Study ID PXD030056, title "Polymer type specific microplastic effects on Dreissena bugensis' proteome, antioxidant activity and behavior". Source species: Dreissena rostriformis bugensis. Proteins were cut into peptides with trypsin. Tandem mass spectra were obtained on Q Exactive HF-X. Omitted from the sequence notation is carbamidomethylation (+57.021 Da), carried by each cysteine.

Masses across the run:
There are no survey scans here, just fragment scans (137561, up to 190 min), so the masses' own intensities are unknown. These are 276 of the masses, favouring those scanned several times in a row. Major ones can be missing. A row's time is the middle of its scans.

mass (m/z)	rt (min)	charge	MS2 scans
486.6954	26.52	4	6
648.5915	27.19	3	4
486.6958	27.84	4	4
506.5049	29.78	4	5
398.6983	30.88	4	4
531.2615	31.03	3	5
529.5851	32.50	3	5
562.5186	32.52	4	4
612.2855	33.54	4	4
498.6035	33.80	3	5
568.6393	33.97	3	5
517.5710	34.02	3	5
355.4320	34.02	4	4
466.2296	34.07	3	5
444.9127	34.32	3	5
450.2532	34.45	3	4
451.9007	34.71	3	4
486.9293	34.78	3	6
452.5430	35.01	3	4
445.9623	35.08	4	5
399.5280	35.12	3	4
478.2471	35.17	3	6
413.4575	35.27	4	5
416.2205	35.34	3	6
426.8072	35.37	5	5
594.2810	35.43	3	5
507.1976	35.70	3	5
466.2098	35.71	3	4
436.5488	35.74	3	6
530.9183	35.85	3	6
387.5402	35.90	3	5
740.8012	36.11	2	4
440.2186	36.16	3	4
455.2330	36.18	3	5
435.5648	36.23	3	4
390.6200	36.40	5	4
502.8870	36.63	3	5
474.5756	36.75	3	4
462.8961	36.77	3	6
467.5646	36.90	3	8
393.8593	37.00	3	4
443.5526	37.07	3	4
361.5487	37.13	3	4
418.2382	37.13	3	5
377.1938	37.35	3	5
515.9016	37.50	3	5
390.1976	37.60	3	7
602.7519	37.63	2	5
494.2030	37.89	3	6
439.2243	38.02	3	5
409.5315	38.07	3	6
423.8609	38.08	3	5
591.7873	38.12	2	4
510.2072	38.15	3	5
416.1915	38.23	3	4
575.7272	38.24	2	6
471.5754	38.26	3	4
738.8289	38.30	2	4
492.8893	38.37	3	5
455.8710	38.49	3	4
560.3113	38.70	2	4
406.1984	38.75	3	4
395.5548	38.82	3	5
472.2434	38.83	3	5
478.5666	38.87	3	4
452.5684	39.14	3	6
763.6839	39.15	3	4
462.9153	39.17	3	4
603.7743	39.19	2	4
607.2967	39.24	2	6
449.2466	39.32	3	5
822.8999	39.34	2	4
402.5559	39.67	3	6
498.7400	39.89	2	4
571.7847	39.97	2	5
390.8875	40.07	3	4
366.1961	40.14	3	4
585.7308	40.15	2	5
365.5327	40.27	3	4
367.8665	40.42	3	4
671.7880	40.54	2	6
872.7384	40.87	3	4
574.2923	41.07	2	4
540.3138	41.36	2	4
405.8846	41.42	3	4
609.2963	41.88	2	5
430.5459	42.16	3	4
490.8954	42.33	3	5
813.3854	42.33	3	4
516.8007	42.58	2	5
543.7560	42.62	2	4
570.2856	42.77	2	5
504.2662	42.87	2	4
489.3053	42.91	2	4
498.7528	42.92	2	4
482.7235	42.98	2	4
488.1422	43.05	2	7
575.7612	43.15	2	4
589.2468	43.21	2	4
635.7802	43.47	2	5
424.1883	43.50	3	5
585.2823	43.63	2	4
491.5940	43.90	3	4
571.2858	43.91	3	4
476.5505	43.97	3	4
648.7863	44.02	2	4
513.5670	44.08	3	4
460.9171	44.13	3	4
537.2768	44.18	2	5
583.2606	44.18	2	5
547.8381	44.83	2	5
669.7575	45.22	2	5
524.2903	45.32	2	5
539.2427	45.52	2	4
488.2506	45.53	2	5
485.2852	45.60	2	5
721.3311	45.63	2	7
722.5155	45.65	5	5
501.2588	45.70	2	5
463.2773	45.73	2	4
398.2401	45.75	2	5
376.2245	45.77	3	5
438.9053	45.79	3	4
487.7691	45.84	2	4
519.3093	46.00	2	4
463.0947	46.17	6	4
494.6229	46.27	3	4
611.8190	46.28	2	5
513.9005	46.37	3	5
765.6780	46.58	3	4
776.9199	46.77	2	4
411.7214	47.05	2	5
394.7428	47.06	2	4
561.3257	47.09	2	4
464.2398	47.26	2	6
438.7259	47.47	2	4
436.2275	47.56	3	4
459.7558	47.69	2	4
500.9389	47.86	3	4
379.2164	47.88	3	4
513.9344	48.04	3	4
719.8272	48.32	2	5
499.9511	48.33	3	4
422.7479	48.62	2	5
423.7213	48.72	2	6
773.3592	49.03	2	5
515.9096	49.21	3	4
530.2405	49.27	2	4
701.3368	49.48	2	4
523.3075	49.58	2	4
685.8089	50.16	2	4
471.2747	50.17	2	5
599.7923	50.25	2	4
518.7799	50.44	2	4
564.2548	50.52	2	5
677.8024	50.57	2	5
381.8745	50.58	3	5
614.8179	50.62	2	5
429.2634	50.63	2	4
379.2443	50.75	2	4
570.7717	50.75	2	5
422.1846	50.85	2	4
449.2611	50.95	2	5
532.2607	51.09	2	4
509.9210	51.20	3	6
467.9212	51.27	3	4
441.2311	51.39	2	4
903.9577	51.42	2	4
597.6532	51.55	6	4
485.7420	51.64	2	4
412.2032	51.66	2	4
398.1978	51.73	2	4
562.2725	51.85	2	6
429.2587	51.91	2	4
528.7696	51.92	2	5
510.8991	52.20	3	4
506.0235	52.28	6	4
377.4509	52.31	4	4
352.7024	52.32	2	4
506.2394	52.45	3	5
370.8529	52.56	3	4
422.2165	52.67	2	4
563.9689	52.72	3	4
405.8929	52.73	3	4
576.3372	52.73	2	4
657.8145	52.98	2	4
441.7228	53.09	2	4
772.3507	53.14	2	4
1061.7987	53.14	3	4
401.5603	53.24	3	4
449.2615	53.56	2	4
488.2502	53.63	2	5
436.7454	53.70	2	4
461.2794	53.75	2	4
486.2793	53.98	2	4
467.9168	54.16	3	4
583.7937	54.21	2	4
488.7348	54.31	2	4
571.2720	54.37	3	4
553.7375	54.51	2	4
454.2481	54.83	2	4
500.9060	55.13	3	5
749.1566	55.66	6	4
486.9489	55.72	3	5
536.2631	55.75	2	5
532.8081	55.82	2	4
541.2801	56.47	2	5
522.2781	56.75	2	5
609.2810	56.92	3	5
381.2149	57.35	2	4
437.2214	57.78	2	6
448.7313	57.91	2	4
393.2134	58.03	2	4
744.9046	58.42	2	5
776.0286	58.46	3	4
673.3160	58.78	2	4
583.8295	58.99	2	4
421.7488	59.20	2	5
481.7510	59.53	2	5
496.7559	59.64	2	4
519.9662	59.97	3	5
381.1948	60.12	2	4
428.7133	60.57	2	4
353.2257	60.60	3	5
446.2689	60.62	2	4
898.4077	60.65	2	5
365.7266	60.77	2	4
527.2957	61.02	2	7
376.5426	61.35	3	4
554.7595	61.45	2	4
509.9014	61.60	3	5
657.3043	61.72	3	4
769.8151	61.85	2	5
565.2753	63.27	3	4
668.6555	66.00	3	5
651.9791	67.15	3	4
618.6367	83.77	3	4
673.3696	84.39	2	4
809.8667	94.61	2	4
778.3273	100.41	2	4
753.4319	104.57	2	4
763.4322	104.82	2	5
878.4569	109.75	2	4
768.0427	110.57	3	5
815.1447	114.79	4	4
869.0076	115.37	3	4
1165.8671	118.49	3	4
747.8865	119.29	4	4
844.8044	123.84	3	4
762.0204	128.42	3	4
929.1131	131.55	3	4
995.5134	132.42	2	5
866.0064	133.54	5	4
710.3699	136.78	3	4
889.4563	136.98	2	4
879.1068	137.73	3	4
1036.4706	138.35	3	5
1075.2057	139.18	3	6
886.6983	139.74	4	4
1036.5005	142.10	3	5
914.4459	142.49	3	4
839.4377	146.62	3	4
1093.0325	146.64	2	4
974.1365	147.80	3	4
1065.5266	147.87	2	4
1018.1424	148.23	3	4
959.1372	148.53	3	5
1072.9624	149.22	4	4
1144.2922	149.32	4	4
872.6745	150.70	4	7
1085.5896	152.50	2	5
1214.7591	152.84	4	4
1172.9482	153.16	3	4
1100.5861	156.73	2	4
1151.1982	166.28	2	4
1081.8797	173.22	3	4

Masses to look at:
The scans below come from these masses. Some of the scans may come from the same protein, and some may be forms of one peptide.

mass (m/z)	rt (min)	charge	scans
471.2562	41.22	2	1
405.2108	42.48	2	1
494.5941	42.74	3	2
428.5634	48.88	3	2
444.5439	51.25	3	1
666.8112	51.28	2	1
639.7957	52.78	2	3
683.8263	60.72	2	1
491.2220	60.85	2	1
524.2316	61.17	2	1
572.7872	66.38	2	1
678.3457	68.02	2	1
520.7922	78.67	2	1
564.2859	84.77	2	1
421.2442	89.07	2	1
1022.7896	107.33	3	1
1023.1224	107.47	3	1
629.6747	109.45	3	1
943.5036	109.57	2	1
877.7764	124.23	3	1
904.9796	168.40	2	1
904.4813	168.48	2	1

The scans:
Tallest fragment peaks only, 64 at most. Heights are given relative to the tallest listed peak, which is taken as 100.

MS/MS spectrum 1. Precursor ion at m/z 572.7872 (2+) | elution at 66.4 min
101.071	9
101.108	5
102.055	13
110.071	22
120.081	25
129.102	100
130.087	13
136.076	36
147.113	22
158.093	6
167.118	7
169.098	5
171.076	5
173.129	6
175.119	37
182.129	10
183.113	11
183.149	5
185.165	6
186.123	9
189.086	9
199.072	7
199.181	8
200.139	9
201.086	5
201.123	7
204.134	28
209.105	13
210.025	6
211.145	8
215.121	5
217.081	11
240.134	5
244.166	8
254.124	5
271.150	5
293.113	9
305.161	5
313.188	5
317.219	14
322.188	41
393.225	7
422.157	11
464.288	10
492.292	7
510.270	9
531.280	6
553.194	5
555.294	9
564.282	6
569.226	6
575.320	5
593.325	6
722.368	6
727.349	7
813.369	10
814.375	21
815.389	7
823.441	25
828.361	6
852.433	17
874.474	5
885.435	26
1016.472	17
Candidate: QVYNM(ox)VAFR via the M+1 peak
Reliability: confident
Explained peaks: [(101.071, "a1"), (120.081, "imm. F"), (136.076, "imm. Y"), (158.093, "y1-NH3"), (175.119, "y1"), (200.139, "a2"), (305.161, "y2-NH3"), (322.188, "y2"), (393.225, "y3"), (492.292, "y4"), (852.433, "y7-CH4SO")]

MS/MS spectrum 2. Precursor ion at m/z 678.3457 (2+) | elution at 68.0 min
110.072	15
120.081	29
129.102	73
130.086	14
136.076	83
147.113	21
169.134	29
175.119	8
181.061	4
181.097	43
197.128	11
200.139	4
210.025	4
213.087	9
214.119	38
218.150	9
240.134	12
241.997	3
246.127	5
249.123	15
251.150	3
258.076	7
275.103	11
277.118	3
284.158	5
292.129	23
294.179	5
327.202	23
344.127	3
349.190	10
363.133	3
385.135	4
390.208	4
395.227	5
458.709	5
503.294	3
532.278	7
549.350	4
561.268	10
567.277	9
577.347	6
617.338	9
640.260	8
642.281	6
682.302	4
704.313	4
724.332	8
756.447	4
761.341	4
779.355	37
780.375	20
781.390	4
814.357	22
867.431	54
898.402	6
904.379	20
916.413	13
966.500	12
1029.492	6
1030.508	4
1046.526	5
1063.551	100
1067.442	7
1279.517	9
Candidate: YQPVSYNLNTR via the M+1 peak
Reliability: confident
Explained peaks: [(136.076, "imm. Y"), (175.119, "y1"), (275.103, "b2-NH3"), (284.158, "PVS internal"), (292.129, "b2"), (390.208, "y3"), (503.294, "y4"), (532.278, "y9++"), (561.268, "PVSYN internal"), (617.338, "y5"), (867.431, "y7"), (966.500, "y8"), (1046.526, "y9-NH3"), (1063.551, "y9")]

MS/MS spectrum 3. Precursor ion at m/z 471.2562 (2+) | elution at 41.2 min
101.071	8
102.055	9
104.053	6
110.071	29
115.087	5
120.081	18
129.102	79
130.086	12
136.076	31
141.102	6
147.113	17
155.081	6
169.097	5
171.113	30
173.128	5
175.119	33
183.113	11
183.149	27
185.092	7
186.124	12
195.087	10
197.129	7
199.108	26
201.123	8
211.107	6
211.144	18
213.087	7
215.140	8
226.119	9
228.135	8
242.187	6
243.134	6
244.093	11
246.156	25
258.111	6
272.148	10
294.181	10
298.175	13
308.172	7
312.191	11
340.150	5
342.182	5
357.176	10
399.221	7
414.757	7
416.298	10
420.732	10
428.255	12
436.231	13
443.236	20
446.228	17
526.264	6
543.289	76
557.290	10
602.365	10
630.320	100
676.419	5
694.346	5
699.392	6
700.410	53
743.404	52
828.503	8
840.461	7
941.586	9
Candidate: TPLSPAEAR
Reliability: confident
Explained peaks: [(102.055, "imm. E"), (141.102, "PA-CO internal"), (169.097, "PA internal"), (171.113, "a2"), (173.128, "LS-CO internal"), (175.119, "y1"), (183.113, "LS-H2O internal"), (183.149, "PL-CO internal"), (185.092, "SP internal"), (199.108, "b2"), (201.123, "LS internal"), (211.144, "PL internal"), (246.156, "y2"), (272.148, "y5++"), (294.181, "b3-H2O"), (298.175, "PLS internal"), (312.191, "b3"), (399.221, "b4"), (420.732, "y8++"), (526.264, "y5-NH3"), (543.289, "y5"), (630.320, "y6"), (743.404, "y7"), (840.461, "y8")]
Probably mixed in: LNEIIKPNSVKR/3 at m/z 470.95, with b2 228.135, b3 357.176, y6 700.410, y7 828.503, y8 941.586

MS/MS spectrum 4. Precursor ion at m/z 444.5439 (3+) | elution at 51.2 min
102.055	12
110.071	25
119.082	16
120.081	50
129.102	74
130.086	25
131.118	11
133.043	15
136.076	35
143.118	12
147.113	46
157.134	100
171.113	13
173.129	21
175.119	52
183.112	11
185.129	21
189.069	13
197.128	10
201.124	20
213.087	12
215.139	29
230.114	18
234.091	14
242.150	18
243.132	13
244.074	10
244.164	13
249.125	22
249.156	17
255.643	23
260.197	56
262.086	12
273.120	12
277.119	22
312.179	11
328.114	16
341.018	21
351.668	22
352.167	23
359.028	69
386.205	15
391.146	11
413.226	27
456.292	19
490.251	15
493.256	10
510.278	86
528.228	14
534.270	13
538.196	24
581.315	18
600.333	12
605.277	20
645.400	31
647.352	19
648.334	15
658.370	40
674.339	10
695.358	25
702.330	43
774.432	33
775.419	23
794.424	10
Candidate: CTFEVNAPTHR
Reliability: confident
Explained peaks: [(102.055, "imm. E"), (110.071, "imm. H"), (120.081, "imm. F"), (133.043, "a1"), (175.119, "y1"), (234.091, "a2"), (244.074, "b2-H2O"), (255.643, "y4++"), (262.086, "b2"), (312.179, "y2"), (391.146, "b3-H2O"), (413.226, "y3"), (493.256, "y4-NH3"), (510.278, "y4"), (538.196, "b4"), (581.315, "y5"), (695.358, "y6"), (794.424, "y7")]

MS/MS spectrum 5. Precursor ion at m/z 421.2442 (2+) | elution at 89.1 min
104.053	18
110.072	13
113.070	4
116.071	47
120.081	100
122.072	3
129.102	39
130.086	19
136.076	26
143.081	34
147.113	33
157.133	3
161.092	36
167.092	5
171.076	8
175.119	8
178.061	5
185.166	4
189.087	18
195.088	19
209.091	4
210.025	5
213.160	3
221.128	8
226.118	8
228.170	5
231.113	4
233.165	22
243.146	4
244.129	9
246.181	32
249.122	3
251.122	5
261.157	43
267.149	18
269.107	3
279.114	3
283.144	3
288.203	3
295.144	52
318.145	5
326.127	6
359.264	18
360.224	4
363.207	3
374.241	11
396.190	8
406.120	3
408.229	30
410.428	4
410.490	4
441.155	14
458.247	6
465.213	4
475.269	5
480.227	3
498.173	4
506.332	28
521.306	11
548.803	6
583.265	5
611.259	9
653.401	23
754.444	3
Candidate: STFFLVK
Reliability: confident
Explained peaks: [(120.081, "imm. F"), (129.102, "y1-H2O"), (130.086, "y1-NH3"), (147.113, "y1"), (161.092, "a2"), (171.076, "b2-H2O"), (189.087, "b2"), (228.170, "y2-H2O"), (246.181, "y2"), (318.145, "b3-H2O"), (359.264, "y3"), (396.190, "TFF internal"), (408.229, "FFL internal"), (465.213, "b4-H2O"), (506.332, "y4"), (653.401, "y5"), (754.444, "y6")]

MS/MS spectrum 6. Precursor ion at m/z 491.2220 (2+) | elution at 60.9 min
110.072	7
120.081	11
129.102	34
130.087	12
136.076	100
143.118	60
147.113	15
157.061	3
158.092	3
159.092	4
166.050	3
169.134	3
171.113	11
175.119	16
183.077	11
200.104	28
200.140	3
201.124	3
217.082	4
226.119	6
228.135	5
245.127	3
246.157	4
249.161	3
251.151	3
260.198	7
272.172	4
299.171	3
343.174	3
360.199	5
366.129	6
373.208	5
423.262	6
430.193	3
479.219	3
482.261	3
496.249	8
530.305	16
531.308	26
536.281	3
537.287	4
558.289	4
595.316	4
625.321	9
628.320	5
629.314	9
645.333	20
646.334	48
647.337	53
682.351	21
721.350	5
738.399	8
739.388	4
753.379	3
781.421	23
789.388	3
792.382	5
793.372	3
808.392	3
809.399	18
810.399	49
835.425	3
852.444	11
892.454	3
Candidate: unassigned

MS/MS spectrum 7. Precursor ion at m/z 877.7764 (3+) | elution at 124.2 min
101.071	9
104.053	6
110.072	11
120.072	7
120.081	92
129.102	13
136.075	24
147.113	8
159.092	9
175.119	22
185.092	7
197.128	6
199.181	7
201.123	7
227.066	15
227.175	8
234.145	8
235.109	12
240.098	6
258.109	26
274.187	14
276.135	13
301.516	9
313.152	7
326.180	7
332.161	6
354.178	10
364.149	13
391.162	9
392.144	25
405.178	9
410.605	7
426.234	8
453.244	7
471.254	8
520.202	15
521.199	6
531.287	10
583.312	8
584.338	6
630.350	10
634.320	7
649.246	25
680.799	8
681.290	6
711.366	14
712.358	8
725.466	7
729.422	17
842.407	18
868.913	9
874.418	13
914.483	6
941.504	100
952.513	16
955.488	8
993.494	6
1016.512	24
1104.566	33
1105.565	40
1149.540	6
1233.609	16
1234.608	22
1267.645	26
Candidate: GGGSIVIVSSQGGYTPSQLMGAYSVSK via the M+1 peak
Reliability: probable
Explained peaks: [(101.071, "imm. Q"), (104.053, "imm. M"), (129.102, "y1-H2O"), (136.075, "imm. Y"), (147.113, "y1"), (234.145, "y2"), (354.178, "b5-H2O"), (453.244, "b6-H2O"), (471.254, "b6"), (583.312, "y5"), (584.338, "b7"), (634.320, "y12++"), (711.366, "y7"), (842.407, "y8"), (955.488, "y9"), (1267.645, "y12")]

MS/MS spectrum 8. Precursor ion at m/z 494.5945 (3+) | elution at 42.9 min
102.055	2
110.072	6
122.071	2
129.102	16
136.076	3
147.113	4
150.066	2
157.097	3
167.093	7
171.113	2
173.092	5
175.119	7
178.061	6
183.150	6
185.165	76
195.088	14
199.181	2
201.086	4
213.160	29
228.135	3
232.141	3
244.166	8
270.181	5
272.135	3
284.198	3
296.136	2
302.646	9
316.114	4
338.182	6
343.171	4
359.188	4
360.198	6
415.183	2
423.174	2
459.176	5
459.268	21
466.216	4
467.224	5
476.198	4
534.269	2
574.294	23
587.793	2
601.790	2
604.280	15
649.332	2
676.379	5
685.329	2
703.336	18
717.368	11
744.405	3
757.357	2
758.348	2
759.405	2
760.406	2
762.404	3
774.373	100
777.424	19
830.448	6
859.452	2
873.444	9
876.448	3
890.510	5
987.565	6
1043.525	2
Candidate: GHGGGGAPITFREPK via the M+1 peak
Reliability: confident
Explained peaks: [(102.055, "imm. E"), (110.072, "imm. H"), (129.102, "y1-H2O"), (147.113, "y1"), (167.093, "a2"), (195.088, "b2"), (244.166, "y2"), (296.136, "b8++"), (423.174, "b6"), (476.198, "b7-H2O"), (676.379, "y5"), (760.406, "y6-NH3"), (777.424, "y6"), (890.510, "y7"), (987.565, "y8")]

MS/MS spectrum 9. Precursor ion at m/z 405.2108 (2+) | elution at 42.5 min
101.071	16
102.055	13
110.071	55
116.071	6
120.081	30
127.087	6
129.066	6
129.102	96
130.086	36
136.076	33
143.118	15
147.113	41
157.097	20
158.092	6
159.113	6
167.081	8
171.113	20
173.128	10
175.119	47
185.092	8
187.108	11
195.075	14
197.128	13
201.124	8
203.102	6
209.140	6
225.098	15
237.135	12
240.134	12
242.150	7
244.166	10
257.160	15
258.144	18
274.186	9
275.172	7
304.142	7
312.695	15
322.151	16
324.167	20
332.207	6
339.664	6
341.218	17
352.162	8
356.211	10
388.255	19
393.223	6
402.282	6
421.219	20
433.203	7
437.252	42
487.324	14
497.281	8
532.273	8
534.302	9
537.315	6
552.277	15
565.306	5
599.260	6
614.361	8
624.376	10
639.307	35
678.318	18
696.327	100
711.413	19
Candidate: LGSDYVR
Reliability: confident
Explained peaks: [(136.076, "imm. Y"), (143.118, "a2"), (158.092, "y1-NH3"), (171.113, "b2"), (175.119, "y1"), (240.134, "b3-H2O"), (257.160, "y2-NH3"), (258.144, "b3"), (274.186, "y2"), (339.664, "y6-H2O++"), (437.252, "y3"), (552.277, "y4"), (639.307, "y5"), (678.318, "y6-H2O"), (696.327, "y6")]

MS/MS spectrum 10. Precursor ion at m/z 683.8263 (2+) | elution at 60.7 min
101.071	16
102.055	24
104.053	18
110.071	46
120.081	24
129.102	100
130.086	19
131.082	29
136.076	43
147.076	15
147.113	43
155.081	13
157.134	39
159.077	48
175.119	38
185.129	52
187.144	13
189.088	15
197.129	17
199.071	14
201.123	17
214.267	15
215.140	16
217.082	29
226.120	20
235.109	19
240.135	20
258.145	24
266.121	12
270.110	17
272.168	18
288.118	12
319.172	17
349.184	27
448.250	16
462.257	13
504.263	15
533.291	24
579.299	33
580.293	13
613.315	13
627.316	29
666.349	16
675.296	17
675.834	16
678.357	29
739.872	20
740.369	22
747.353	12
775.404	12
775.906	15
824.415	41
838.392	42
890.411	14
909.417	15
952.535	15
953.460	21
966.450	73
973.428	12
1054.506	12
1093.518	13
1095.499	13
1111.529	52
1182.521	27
Candidate: LASEGACVMVSSR
Reliability: confident
Explained peaks: [(102.055, "imm. E"), (104.053, "imm. M"), (157.134, "a2"), (175.119, "y1"), (185.129, "b2"), (270.110, "ASE-H2O internal"), (288.118, "ASE internal"), (349.184, "y3"), (448.250, "y4"), (579.299, "y5"), (678.357, "y6"), (838.392, "y7"), (909.417, "y8"), (966.450, "y9"), (1095.499, "y10"), (1182.521, "y11")]

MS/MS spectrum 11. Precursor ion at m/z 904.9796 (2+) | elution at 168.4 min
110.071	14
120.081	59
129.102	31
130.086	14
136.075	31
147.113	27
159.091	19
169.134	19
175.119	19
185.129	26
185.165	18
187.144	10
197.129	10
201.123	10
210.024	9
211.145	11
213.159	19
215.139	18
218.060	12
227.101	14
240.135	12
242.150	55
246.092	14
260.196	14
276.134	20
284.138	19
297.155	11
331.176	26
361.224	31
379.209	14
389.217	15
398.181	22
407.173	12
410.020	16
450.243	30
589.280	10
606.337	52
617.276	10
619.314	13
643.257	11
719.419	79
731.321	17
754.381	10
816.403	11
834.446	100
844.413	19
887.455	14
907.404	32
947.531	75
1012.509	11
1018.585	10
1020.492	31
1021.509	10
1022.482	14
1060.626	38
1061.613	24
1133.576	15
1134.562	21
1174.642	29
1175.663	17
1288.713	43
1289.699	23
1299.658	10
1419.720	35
Candidate: IAGFMNNLIDIGVAGFR via the M+1 peak
Reliability: confident
Explained peaks: [(120.081, "imm. F"), (175.119, "y1"), (185.129, "b2"), (242.150, "b3"), (246.092, "MN internal"), (276.134, "AGF internal"), (361.224, "a4"), (379.209, "y3"), (389.217, "b4"), (407.173, "AGFM internal"), (450.243, "y4"), (606.337, "y6"), (617.276, "b6-NH3"), (719.419, "y7"), (731.321, "b7-NH3"), (834.446, "y8"), (947.531, "y9"), (1060.626, "y10"), (1288.713, "y12")]

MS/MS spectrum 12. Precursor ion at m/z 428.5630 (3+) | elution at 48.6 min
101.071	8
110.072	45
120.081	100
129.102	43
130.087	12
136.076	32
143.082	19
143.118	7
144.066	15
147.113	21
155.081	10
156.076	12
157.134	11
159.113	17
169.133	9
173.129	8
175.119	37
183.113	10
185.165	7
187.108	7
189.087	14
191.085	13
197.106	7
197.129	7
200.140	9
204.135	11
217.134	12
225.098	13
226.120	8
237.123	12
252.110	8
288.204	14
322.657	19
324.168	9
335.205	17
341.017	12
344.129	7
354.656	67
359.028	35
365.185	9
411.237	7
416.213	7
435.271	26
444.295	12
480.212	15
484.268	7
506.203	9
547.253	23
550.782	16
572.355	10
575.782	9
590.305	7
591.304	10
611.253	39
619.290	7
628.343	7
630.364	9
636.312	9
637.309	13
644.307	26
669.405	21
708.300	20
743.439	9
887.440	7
Candidate: no reliable match

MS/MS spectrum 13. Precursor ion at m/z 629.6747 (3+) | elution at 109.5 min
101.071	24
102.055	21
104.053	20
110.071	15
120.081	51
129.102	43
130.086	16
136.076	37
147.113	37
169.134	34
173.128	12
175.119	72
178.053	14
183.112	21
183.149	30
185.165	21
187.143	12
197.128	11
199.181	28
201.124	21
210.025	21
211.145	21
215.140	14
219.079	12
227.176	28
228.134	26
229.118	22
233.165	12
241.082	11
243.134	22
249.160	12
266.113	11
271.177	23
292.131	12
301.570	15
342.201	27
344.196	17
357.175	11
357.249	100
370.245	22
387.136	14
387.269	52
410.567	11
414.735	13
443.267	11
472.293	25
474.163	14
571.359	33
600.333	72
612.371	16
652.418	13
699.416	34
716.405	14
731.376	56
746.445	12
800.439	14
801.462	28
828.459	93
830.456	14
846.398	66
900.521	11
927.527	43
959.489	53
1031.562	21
Candidate: KPFVVQEVIDMGGEPIK via the M+1 peak
Reliability: confident
Explained peaks: [(101.071, "imm. Q"), (102.055, "imm. E"), (104.053, "imm. M"), (120.081, "imm. F"), (129.102, "y1-H2O"), (130.086, "y1-NH3"), (147.113, "y1"), (183.149, "PI-CO internal"), (201.124, "EV-CO internal"), (211.145, "PI internal"), (228.134, "b4-NH3++"), (229.118, "EV internal"), (342.201, "EVI internal"), (344.196, "PFV internal"), (357.175, "VQE internal"), (357.249, "y3"), (414.735, "b7++"), (443.267, "PFVV internal"), (472.293, "b4"), (571.359, "b5"), (600.333, "y6"), (699.416, "b6"), (731.376, "y7"), (828.459, "b7"), (846.398, "y8"), (927.527, "b8"), (959.489, "y9")]

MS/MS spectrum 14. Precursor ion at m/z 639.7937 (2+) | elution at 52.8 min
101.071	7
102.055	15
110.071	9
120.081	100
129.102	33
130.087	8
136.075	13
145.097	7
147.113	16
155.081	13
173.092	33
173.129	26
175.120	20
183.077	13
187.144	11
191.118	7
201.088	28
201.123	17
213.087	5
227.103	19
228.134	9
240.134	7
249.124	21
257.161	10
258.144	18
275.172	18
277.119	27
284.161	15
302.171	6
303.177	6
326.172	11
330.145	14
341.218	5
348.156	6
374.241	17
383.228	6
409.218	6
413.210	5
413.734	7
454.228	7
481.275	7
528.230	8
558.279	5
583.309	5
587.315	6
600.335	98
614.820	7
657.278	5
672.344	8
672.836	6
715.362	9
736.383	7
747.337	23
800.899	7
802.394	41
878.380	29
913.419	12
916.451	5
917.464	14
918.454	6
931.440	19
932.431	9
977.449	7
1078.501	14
Candidate: EAFESDPEVQK
Reliability: confident
Explained peaks: [(101.071, "imm. Q"), (102.055, "a1"), (120.081, "imm. F"), (129.102, "y1-H2O"), (130.087, "y1-NH3"), (147.113, "y1"), (173.092, "a2"), (183.077, "b2-H2O"), (201.088, "b2"), (213.087, "DP internal"), (227.103, "PE internal"), (228.134, "VQ internal"), (249.124, "FE-CO internal"), (257.161, "y2-H2O"), (258.144, "y2-NH3"), (275.172, "y2"), (277.119, "FE internal"), (326.172, "PEV internal"), (330.145, "b3-H2O"), (348.156, "b3"), (374.241, "y3"), (454.228, "PEVQ internal"), (583.309, "y5-NH3"), (600.335, "y5"), (715.362, "y6"), (802.394, "y7"), (913.419, "y8-H2O"), (931.440, "y8"), (1078.501, "y9")]

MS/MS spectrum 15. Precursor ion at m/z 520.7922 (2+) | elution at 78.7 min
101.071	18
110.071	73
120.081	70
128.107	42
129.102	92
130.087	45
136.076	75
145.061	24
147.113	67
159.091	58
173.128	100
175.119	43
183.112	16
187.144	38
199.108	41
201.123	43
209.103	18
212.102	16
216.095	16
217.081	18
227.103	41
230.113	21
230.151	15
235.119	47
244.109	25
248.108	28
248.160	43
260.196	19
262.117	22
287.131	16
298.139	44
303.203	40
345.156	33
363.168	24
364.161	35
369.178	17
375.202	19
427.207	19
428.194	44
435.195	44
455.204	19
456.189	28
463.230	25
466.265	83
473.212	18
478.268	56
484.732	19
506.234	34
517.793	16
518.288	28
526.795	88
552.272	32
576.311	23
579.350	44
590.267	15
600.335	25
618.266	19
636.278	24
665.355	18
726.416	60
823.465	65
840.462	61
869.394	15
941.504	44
Candidate: VTNFIYGVK
Reliability: confident
Explained peaks: [(120.081, "imm. F"), (129.102, "y1-H2O"), (130.087, "y1-NH3"), (136.076, "imm. Y"), (147.113, "y1"), (173.128, "a2"), (183.112, "b2-H2O"), (201.123, "b2"), (298.139, "b3-NH3"), (303.203, "y3"), (345.156, "TNF-H2O internal"), (363.168, "TNF internal"), (375.202, "NFI internal"), (466.265, "y4"), (579.350, "y5"), (726.416, "y6"), (840.462, "y7"), (941.504, "y8")]

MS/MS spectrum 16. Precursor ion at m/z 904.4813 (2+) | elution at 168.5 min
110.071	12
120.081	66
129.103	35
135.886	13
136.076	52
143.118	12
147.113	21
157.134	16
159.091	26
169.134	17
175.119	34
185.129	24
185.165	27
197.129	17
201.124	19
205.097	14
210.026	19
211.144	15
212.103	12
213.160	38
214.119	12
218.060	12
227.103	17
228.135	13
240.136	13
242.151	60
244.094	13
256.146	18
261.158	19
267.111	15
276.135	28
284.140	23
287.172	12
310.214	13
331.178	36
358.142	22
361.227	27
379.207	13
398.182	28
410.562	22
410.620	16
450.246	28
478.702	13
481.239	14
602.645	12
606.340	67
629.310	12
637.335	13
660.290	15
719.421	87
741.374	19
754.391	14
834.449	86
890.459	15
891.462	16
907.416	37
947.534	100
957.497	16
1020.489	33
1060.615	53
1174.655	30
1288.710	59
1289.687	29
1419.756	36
Candidate: IAGFMNNLIDIGVAGFR
Reliability: confident
Explained peaks: [(120.081, "imm. F"), (157.134, "a2"), (175.119, "y1"), (185.129, "b2"), (205.097, "GF internal"), (228.135, "NL internal"), (242.151, "b3"), (276.135, "AGF internal"), (379.207, "y3"), (450.246, "y4"), (606.340, "y6"), (719.421, "y7"), (834.449, "y8"), (947.534, "y9"), (957.497, "b9-NH3"), (1060.615, "y10"), (1174.655, "y11"), (1288.710, "y12"), (1419.756, "y13")]

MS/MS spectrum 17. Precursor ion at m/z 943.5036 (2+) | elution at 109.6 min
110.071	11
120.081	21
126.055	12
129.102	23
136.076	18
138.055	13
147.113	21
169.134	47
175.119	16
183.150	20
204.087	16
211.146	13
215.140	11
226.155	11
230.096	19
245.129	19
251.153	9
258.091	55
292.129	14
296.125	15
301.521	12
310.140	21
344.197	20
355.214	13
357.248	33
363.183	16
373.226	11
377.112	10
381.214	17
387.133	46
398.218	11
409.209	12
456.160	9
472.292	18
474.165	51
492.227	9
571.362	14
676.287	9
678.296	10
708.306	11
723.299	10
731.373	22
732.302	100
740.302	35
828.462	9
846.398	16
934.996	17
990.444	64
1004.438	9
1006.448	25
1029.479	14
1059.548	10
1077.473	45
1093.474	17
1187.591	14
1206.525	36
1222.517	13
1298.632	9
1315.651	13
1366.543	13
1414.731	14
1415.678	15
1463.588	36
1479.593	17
Candidate: KPFVVQEVIDMGGEPIK
Reliability: confident
Explained peaks: [(120.081, "imm. F"), (129.102, "y1-H2O"), (147.113, "y1"), (226.155, "b2"), (355.214, "b3-H2O"), (357.248, "y3"), (373.226, "b3"), (472.292, "b4"), (571.362, "b5"), (731.373, "y7"), (828.462, "b7"), (846.398, "y8"), (934.996, "precursor-NH3++"), (1187.591, "y11"), (1298.632, "y12-NH3"), (1315.651, "y12"), (1414.731, "y13")]

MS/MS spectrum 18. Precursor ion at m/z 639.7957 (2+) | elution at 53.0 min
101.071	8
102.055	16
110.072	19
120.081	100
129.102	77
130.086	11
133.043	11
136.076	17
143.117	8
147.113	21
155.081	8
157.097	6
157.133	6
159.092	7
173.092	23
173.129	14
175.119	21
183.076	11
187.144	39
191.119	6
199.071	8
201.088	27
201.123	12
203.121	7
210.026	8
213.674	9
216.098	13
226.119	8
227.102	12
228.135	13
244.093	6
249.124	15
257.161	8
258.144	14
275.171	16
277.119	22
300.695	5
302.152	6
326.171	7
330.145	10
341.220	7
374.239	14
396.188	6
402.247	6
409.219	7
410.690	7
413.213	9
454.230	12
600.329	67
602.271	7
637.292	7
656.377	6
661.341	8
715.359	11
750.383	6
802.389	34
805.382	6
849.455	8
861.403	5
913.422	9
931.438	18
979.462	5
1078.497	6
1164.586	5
The same precursor as scan 14 and at about the same time. The peaks in common include that scan's y1, y2, y3, y5, y6, y7, y8 and y9.
Candidate: EAFESDPEVQK
Reliability: confident
Explained peaks: [(101.071, "imm. Q"), (102.055, "a1"), (120.081, "imm. F"), (129.102, "y1-H2O"), (130.086, "y1-NH3"), (147.113, "y1"), (173.092, "a2"), (183.076, "b2-H2O"), (201.088, "b2"), (227.102, "PE internal"), (228.135, "VQ internal"), (249.124, "FE-CO internal"), (257.161, "y2-H2O"), (258.144, "y2-NH3"), (275.171, "y2"), (277.119, "FE internal"), (326.171, "PEV internal"), (330.145, "b3-H2O"), (374.239, "y3"), (454.230, "PEVQ internal"), (600.329, "y5"), (715.359, "y6"), (802.389, "y7"), (913.422, "y8-H2O"), (931.438, "y8"), (1078.497, "y9")]

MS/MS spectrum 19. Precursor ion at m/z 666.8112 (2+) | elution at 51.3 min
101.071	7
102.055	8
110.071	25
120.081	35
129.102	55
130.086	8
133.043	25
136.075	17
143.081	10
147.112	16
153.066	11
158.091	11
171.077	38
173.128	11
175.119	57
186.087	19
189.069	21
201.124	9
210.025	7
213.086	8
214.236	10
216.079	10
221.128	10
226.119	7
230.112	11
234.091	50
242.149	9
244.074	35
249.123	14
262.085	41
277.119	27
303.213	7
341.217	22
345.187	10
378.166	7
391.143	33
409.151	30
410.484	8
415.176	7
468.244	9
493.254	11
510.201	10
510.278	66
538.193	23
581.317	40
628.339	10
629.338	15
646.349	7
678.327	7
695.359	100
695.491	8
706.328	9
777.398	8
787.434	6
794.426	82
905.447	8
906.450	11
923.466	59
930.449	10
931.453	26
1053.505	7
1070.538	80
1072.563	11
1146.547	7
Candidate: CTFEVNAPTHR via the M+1 peak
Reliability: confident
Explained peaks: [(102.055, "imm. E"), (110.071, "imm. H"), (120.081, "imm. F"), (133.043, "a1"), (158.091, "y1-NH3"), (175.119, "y1"), (186.087, "NA internal"), (221.128, "TF-CO internal"), (234.091, "a2"), (244.074, "b2-H2O"), (249.123, "TF internal"), (262.085, "b2"), (277.119, "FE internal"), (378.166, "TFE internal"), (391.143, "b3-H2O"), (409.151, "b3"), (493.254, "y4-NH3"), (510.201, "a4"), (510.278, "y4"), (538.193, "b4"), (581.317, "y5"), (678.327, "y6-NH3"), (695.359, "y6"), (777.398, "y7-NH3"), (794.426, "y7"), (906.450, "y8-NH3"), (923.466, "y8"), (1053.505, "y9-NH3"), (1070.538, "y9")]

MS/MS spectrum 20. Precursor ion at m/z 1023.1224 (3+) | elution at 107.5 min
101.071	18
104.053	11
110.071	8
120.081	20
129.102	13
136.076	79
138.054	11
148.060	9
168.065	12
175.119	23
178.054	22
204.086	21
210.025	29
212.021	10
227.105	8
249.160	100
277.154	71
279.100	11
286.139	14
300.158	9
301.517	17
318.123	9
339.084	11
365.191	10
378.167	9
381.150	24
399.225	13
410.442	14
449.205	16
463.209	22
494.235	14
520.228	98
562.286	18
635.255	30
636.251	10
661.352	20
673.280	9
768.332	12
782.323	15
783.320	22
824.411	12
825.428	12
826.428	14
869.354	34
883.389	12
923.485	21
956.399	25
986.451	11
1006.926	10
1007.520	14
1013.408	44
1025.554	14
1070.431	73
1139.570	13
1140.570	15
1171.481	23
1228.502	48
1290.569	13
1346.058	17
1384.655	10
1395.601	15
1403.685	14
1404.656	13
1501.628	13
Candidate: IYVDAVINHMTGSYSGQGTGGSSFDGGACR via the M+3 peak
Reliability: probable
Alternative assignments: IYVDAVIN(deam)HMTGSYSGQGTGGSSFDGGACR via the M+2 peak (unlikely)
A deamidated peptide is hard to tell from a heavier isotope of the unmodified one.
Explained peaks for the first candidate: [(101.071, "imm. Q"), (104.053, "imm. M"), (110.071, "imm. H"), (120.081, "imm. F"), (136.076, "imm. Y"), (175.119, "y1"), (249.160, "a2"), (277.154, "b2"), (286.139, "VDA internal"), (318.123, "y2-NH3"), (365.191, "INH internal"), (378.167, "YVD internal"), (399.225, "DAVI internal"), (449.205, "YVDA internal"), (463.209, "y4"), (520.228, "y5"), (562.286, "b5"), (635.255, "y6"), (661.352, "b6"), (782.323, "y7"), (783.320, "y7 iso1"), (869.354, "y8"), (1007.520, "b9-H2O"), (1013.408, "y10"), (1070.431, "y11"), (1171.481, "y12"), (1228.502, "y13"), (1384.655, "b13-NH3")]

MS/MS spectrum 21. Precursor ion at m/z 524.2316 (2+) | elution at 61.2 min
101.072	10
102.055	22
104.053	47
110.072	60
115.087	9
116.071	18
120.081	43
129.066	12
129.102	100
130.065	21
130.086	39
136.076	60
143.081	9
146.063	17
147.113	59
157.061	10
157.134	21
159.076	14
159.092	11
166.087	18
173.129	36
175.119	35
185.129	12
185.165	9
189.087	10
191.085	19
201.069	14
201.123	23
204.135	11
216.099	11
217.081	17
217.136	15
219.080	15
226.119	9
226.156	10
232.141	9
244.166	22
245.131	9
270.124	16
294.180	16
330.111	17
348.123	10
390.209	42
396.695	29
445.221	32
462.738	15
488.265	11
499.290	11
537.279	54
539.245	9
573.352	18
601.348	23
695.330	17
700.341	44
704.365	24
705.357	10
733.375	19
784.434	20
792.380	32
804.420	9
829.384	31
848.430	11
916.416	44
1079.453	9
Candidate: MSEYFGTGR
Reliability: confident
Explained peaks: [(102.055, "imm. E"), (104.053, "imm. M"), (120.081, "imm. F"), (136.076, "imm. Y"), (175.119, "y1"), (191.085, "a2"), (201.069, "b2-H2O"), (216.099, "GTG internal"), (219.080, "b2"), (232.141, "y2"), (330.111, "b3-H2O"), (348.123, "b3"), (390.209, "y4"), (537.279, "y5"), (700.341, "y6"), (829.384, "y7"), (916.416, "y8")]

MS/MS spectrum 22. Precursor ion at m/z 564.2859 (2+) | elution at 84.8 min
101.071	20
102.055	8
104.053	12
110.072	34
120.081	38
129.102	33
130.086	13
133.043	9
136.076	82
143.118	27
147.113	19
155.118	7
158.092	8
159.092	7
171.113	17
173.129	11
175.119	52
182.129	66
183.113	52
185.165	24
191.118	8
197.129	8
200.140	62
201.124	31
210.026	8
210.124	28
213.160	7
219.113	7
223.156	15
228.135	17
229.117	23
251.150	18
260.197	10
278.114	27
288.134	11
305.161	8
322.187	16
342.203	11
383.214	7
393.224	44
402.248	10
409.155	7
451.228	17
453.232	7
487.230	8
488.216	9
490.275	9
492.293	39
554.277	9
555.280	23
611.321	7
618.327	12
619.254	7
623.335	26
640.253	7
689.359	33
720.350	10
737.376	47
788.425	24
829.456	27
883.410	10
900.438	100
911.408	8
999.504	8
Candidate: QVYNMVAFR
Reliability: confident
Explained peaks: [(101.071, "a1"), (104.053, "imm. M"), (120.081, "imm. F"), (136.076, "imm. Y"), (143.118, "VA-CO internal"), (158.092, "y1-NH3"), (171.113, "VA internal"), (175.119, "y1"), (191.118, "AF-CO internal"), (200.140, "a2"), (210.124, "b2-H2O"), (219.113, "AF internal"), (228.135, "b2"), (278.114, "YN internal"), (305.161, "y2-NH3"), (322.187, "y2"), (393.224, "y3"), (409.155, "YNM internal"), (487.230, "b4-H2O"), (488.216, "b4-NH3"), (492.293, "y4"), (555.280, "precursor-H2O++"), (619.254, "b5-NH3"), (623.335, "y5"), (720.350, "y6-NH3"), (737.376, "y6"), (883.410, "y7-NH3"), (900.438, "y7"), (999.504, "y8")]

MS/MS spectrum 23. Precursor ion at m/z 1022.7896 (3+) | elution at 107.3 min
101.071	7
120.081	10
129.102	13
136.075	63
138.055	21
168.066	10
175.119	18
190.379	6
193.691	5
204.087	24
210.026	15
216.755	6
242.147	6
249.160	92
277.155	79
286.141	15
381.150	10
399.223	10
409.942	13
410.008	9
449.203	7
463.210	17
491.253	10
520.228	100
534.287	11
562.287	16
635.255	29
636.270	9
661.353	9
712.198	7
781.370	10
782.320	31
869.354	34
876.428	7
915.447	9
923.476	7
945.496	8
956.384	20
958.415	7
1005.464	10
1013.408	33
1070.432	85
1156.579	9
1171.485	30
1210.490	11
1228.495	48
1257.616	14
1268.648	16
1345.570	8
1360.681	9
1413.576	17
Candidate: IYVDAVINHMTGSYSGQGTGGSSFDGGACR via the M+2 peak
Reliability: confident
Explained peaks: [(101.071, "imm. Q"), (120.081, "imm. F"), (136.075, "imm. Y"), (175.119, "y1"), (249.160, "a2"), (277.155, "b2"), (286.141, "VDA internal"), (399.223, "DAVI internal"), (449.203, "YVDA internal"), (463.210, "y4"), (491.253, "b4"), (520.228, "y5"), (534.287, "a5"), (562.287, "b5"), (635.255, "y6"), (661.353, "b6"), (782.320, "y7"), (869.354, "y8"), (956.384, "y9"), (1013.408, "y10"), (1070.432, "y11"), (1156.579, "b10"), (1171.485, "y12"), (1210.490, "y13-H2O"), (1228.495, "y13"), (1257.616, "b11"), (1413.576, "y15")]

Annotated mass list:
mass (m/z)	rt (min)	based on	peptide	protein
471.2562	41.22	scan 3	TPLSPAEAR	Uncharacterized protein (A0A9D4L8C2)
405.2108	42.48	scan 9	LGSDYVR	alpha-amylase (A0A9D4BWN8)
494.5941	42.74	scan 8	GHGGGGAPITFREPK via the M+1 peak	alpha-amylase (A0A9D4BWN8)
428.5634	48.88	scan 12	unassigned	-
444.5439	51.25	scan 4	CTFEVNAPTHR	Uncharacterized protein (A0A9D4L8C2)
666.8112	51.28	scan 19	CTFEVNAPTHR via the M+1 peak	Uncharacterized protein (A0A9D4L8C2)
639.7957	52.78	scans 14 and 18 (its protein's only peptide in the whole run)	EAFESDPEVQK	GH18 domain-containing protein (A0A9D4MAV4) (rests on one peptide)
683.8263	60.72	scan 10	LASEGACVMVSSR	Uncharacterized protein (A0A9D4E9U9)
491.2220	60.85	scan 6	unassigned	-
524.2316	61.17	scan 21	MSEYFGTGR	alpha-amylase (A0A9D4BWN8)
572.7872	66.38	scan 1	QVYNM(ox)VAFR via the M+1 peak	alpha-amylase (A0A9D4BWN8)
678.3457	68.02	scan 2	YQPVSYNLNTR via the M+1 peak	alpha-amylase (A0A9D4BWN8)
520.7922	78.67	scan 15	VTNFIYGVK	a variant or close relative of alpha-amylase (A0A9D4BWN8)
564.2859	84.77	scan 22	QVYNMVAFR	alpha-amylase (A0A9D4BWN8)
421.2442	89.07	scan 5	STFFLVK	Uncharacterized protein (A0A9D4E9U9)
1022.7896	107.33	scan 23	IYVDAVINHMTGSYSGQGTGGSSFDGGACR via the M+2 peak	alpha-amylase (A0A9D4BWN8)
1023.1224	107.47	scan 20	IYVDAVINHMTGSYSGQGTGGSSFDGGACR via the M+3 peak	alpha-amylase (A0A9D4BWN8)
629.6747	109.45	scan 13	KPFVVQEVIDMGGEPIK via the M+1 peak	a variant or close relative of alpha-amylase (A0A9D4BWN8)
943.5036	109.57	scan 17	KPFVVQEVIDMGGEPIK	a variant or close relative of alpha-amylase (A0A9D4BWN8)
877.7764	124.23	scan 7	GGGSIVIVSSQGGYTPSQLMGAYSVSK via the M+1 peak	Uncharacterized protein (A0A9D4E9U9)
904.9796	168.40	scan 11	IAGFMNNLIDIGVAGFR via the M+1 peak	alpha-amylase (A0A9D4BWN8)
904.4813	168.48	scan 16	IAGFMNNLIDIGVAGFR	alpha-amylase (A0A9D4BWN8)

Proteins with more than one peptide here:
- Scans 1, 2, 8, 9, 11, 13, 15, 16, 17, 20, 21, 22 and 23: 9 peptides of alpha-amylase (DPMN_072144, A0A9D4BWN8, Dreissena polymorpha) or of its close relatives.
- Scans 3, 4 and 19: 2 peptides of Uncharacterized protein (DPMN_095636, A0A9D4L8C2, Dreissena polymorpha). These scans cover residues 6-14 and 62-72 of its 88 residues.
- Scans 5, 7 and 10: 3 peptides of Uncharacterized protein (DPMN_177897, A0A9D4E9U9, Dreissena polymorpha). These scans cover residues 26-38, 119-125 and 135-161 of its 254 residues.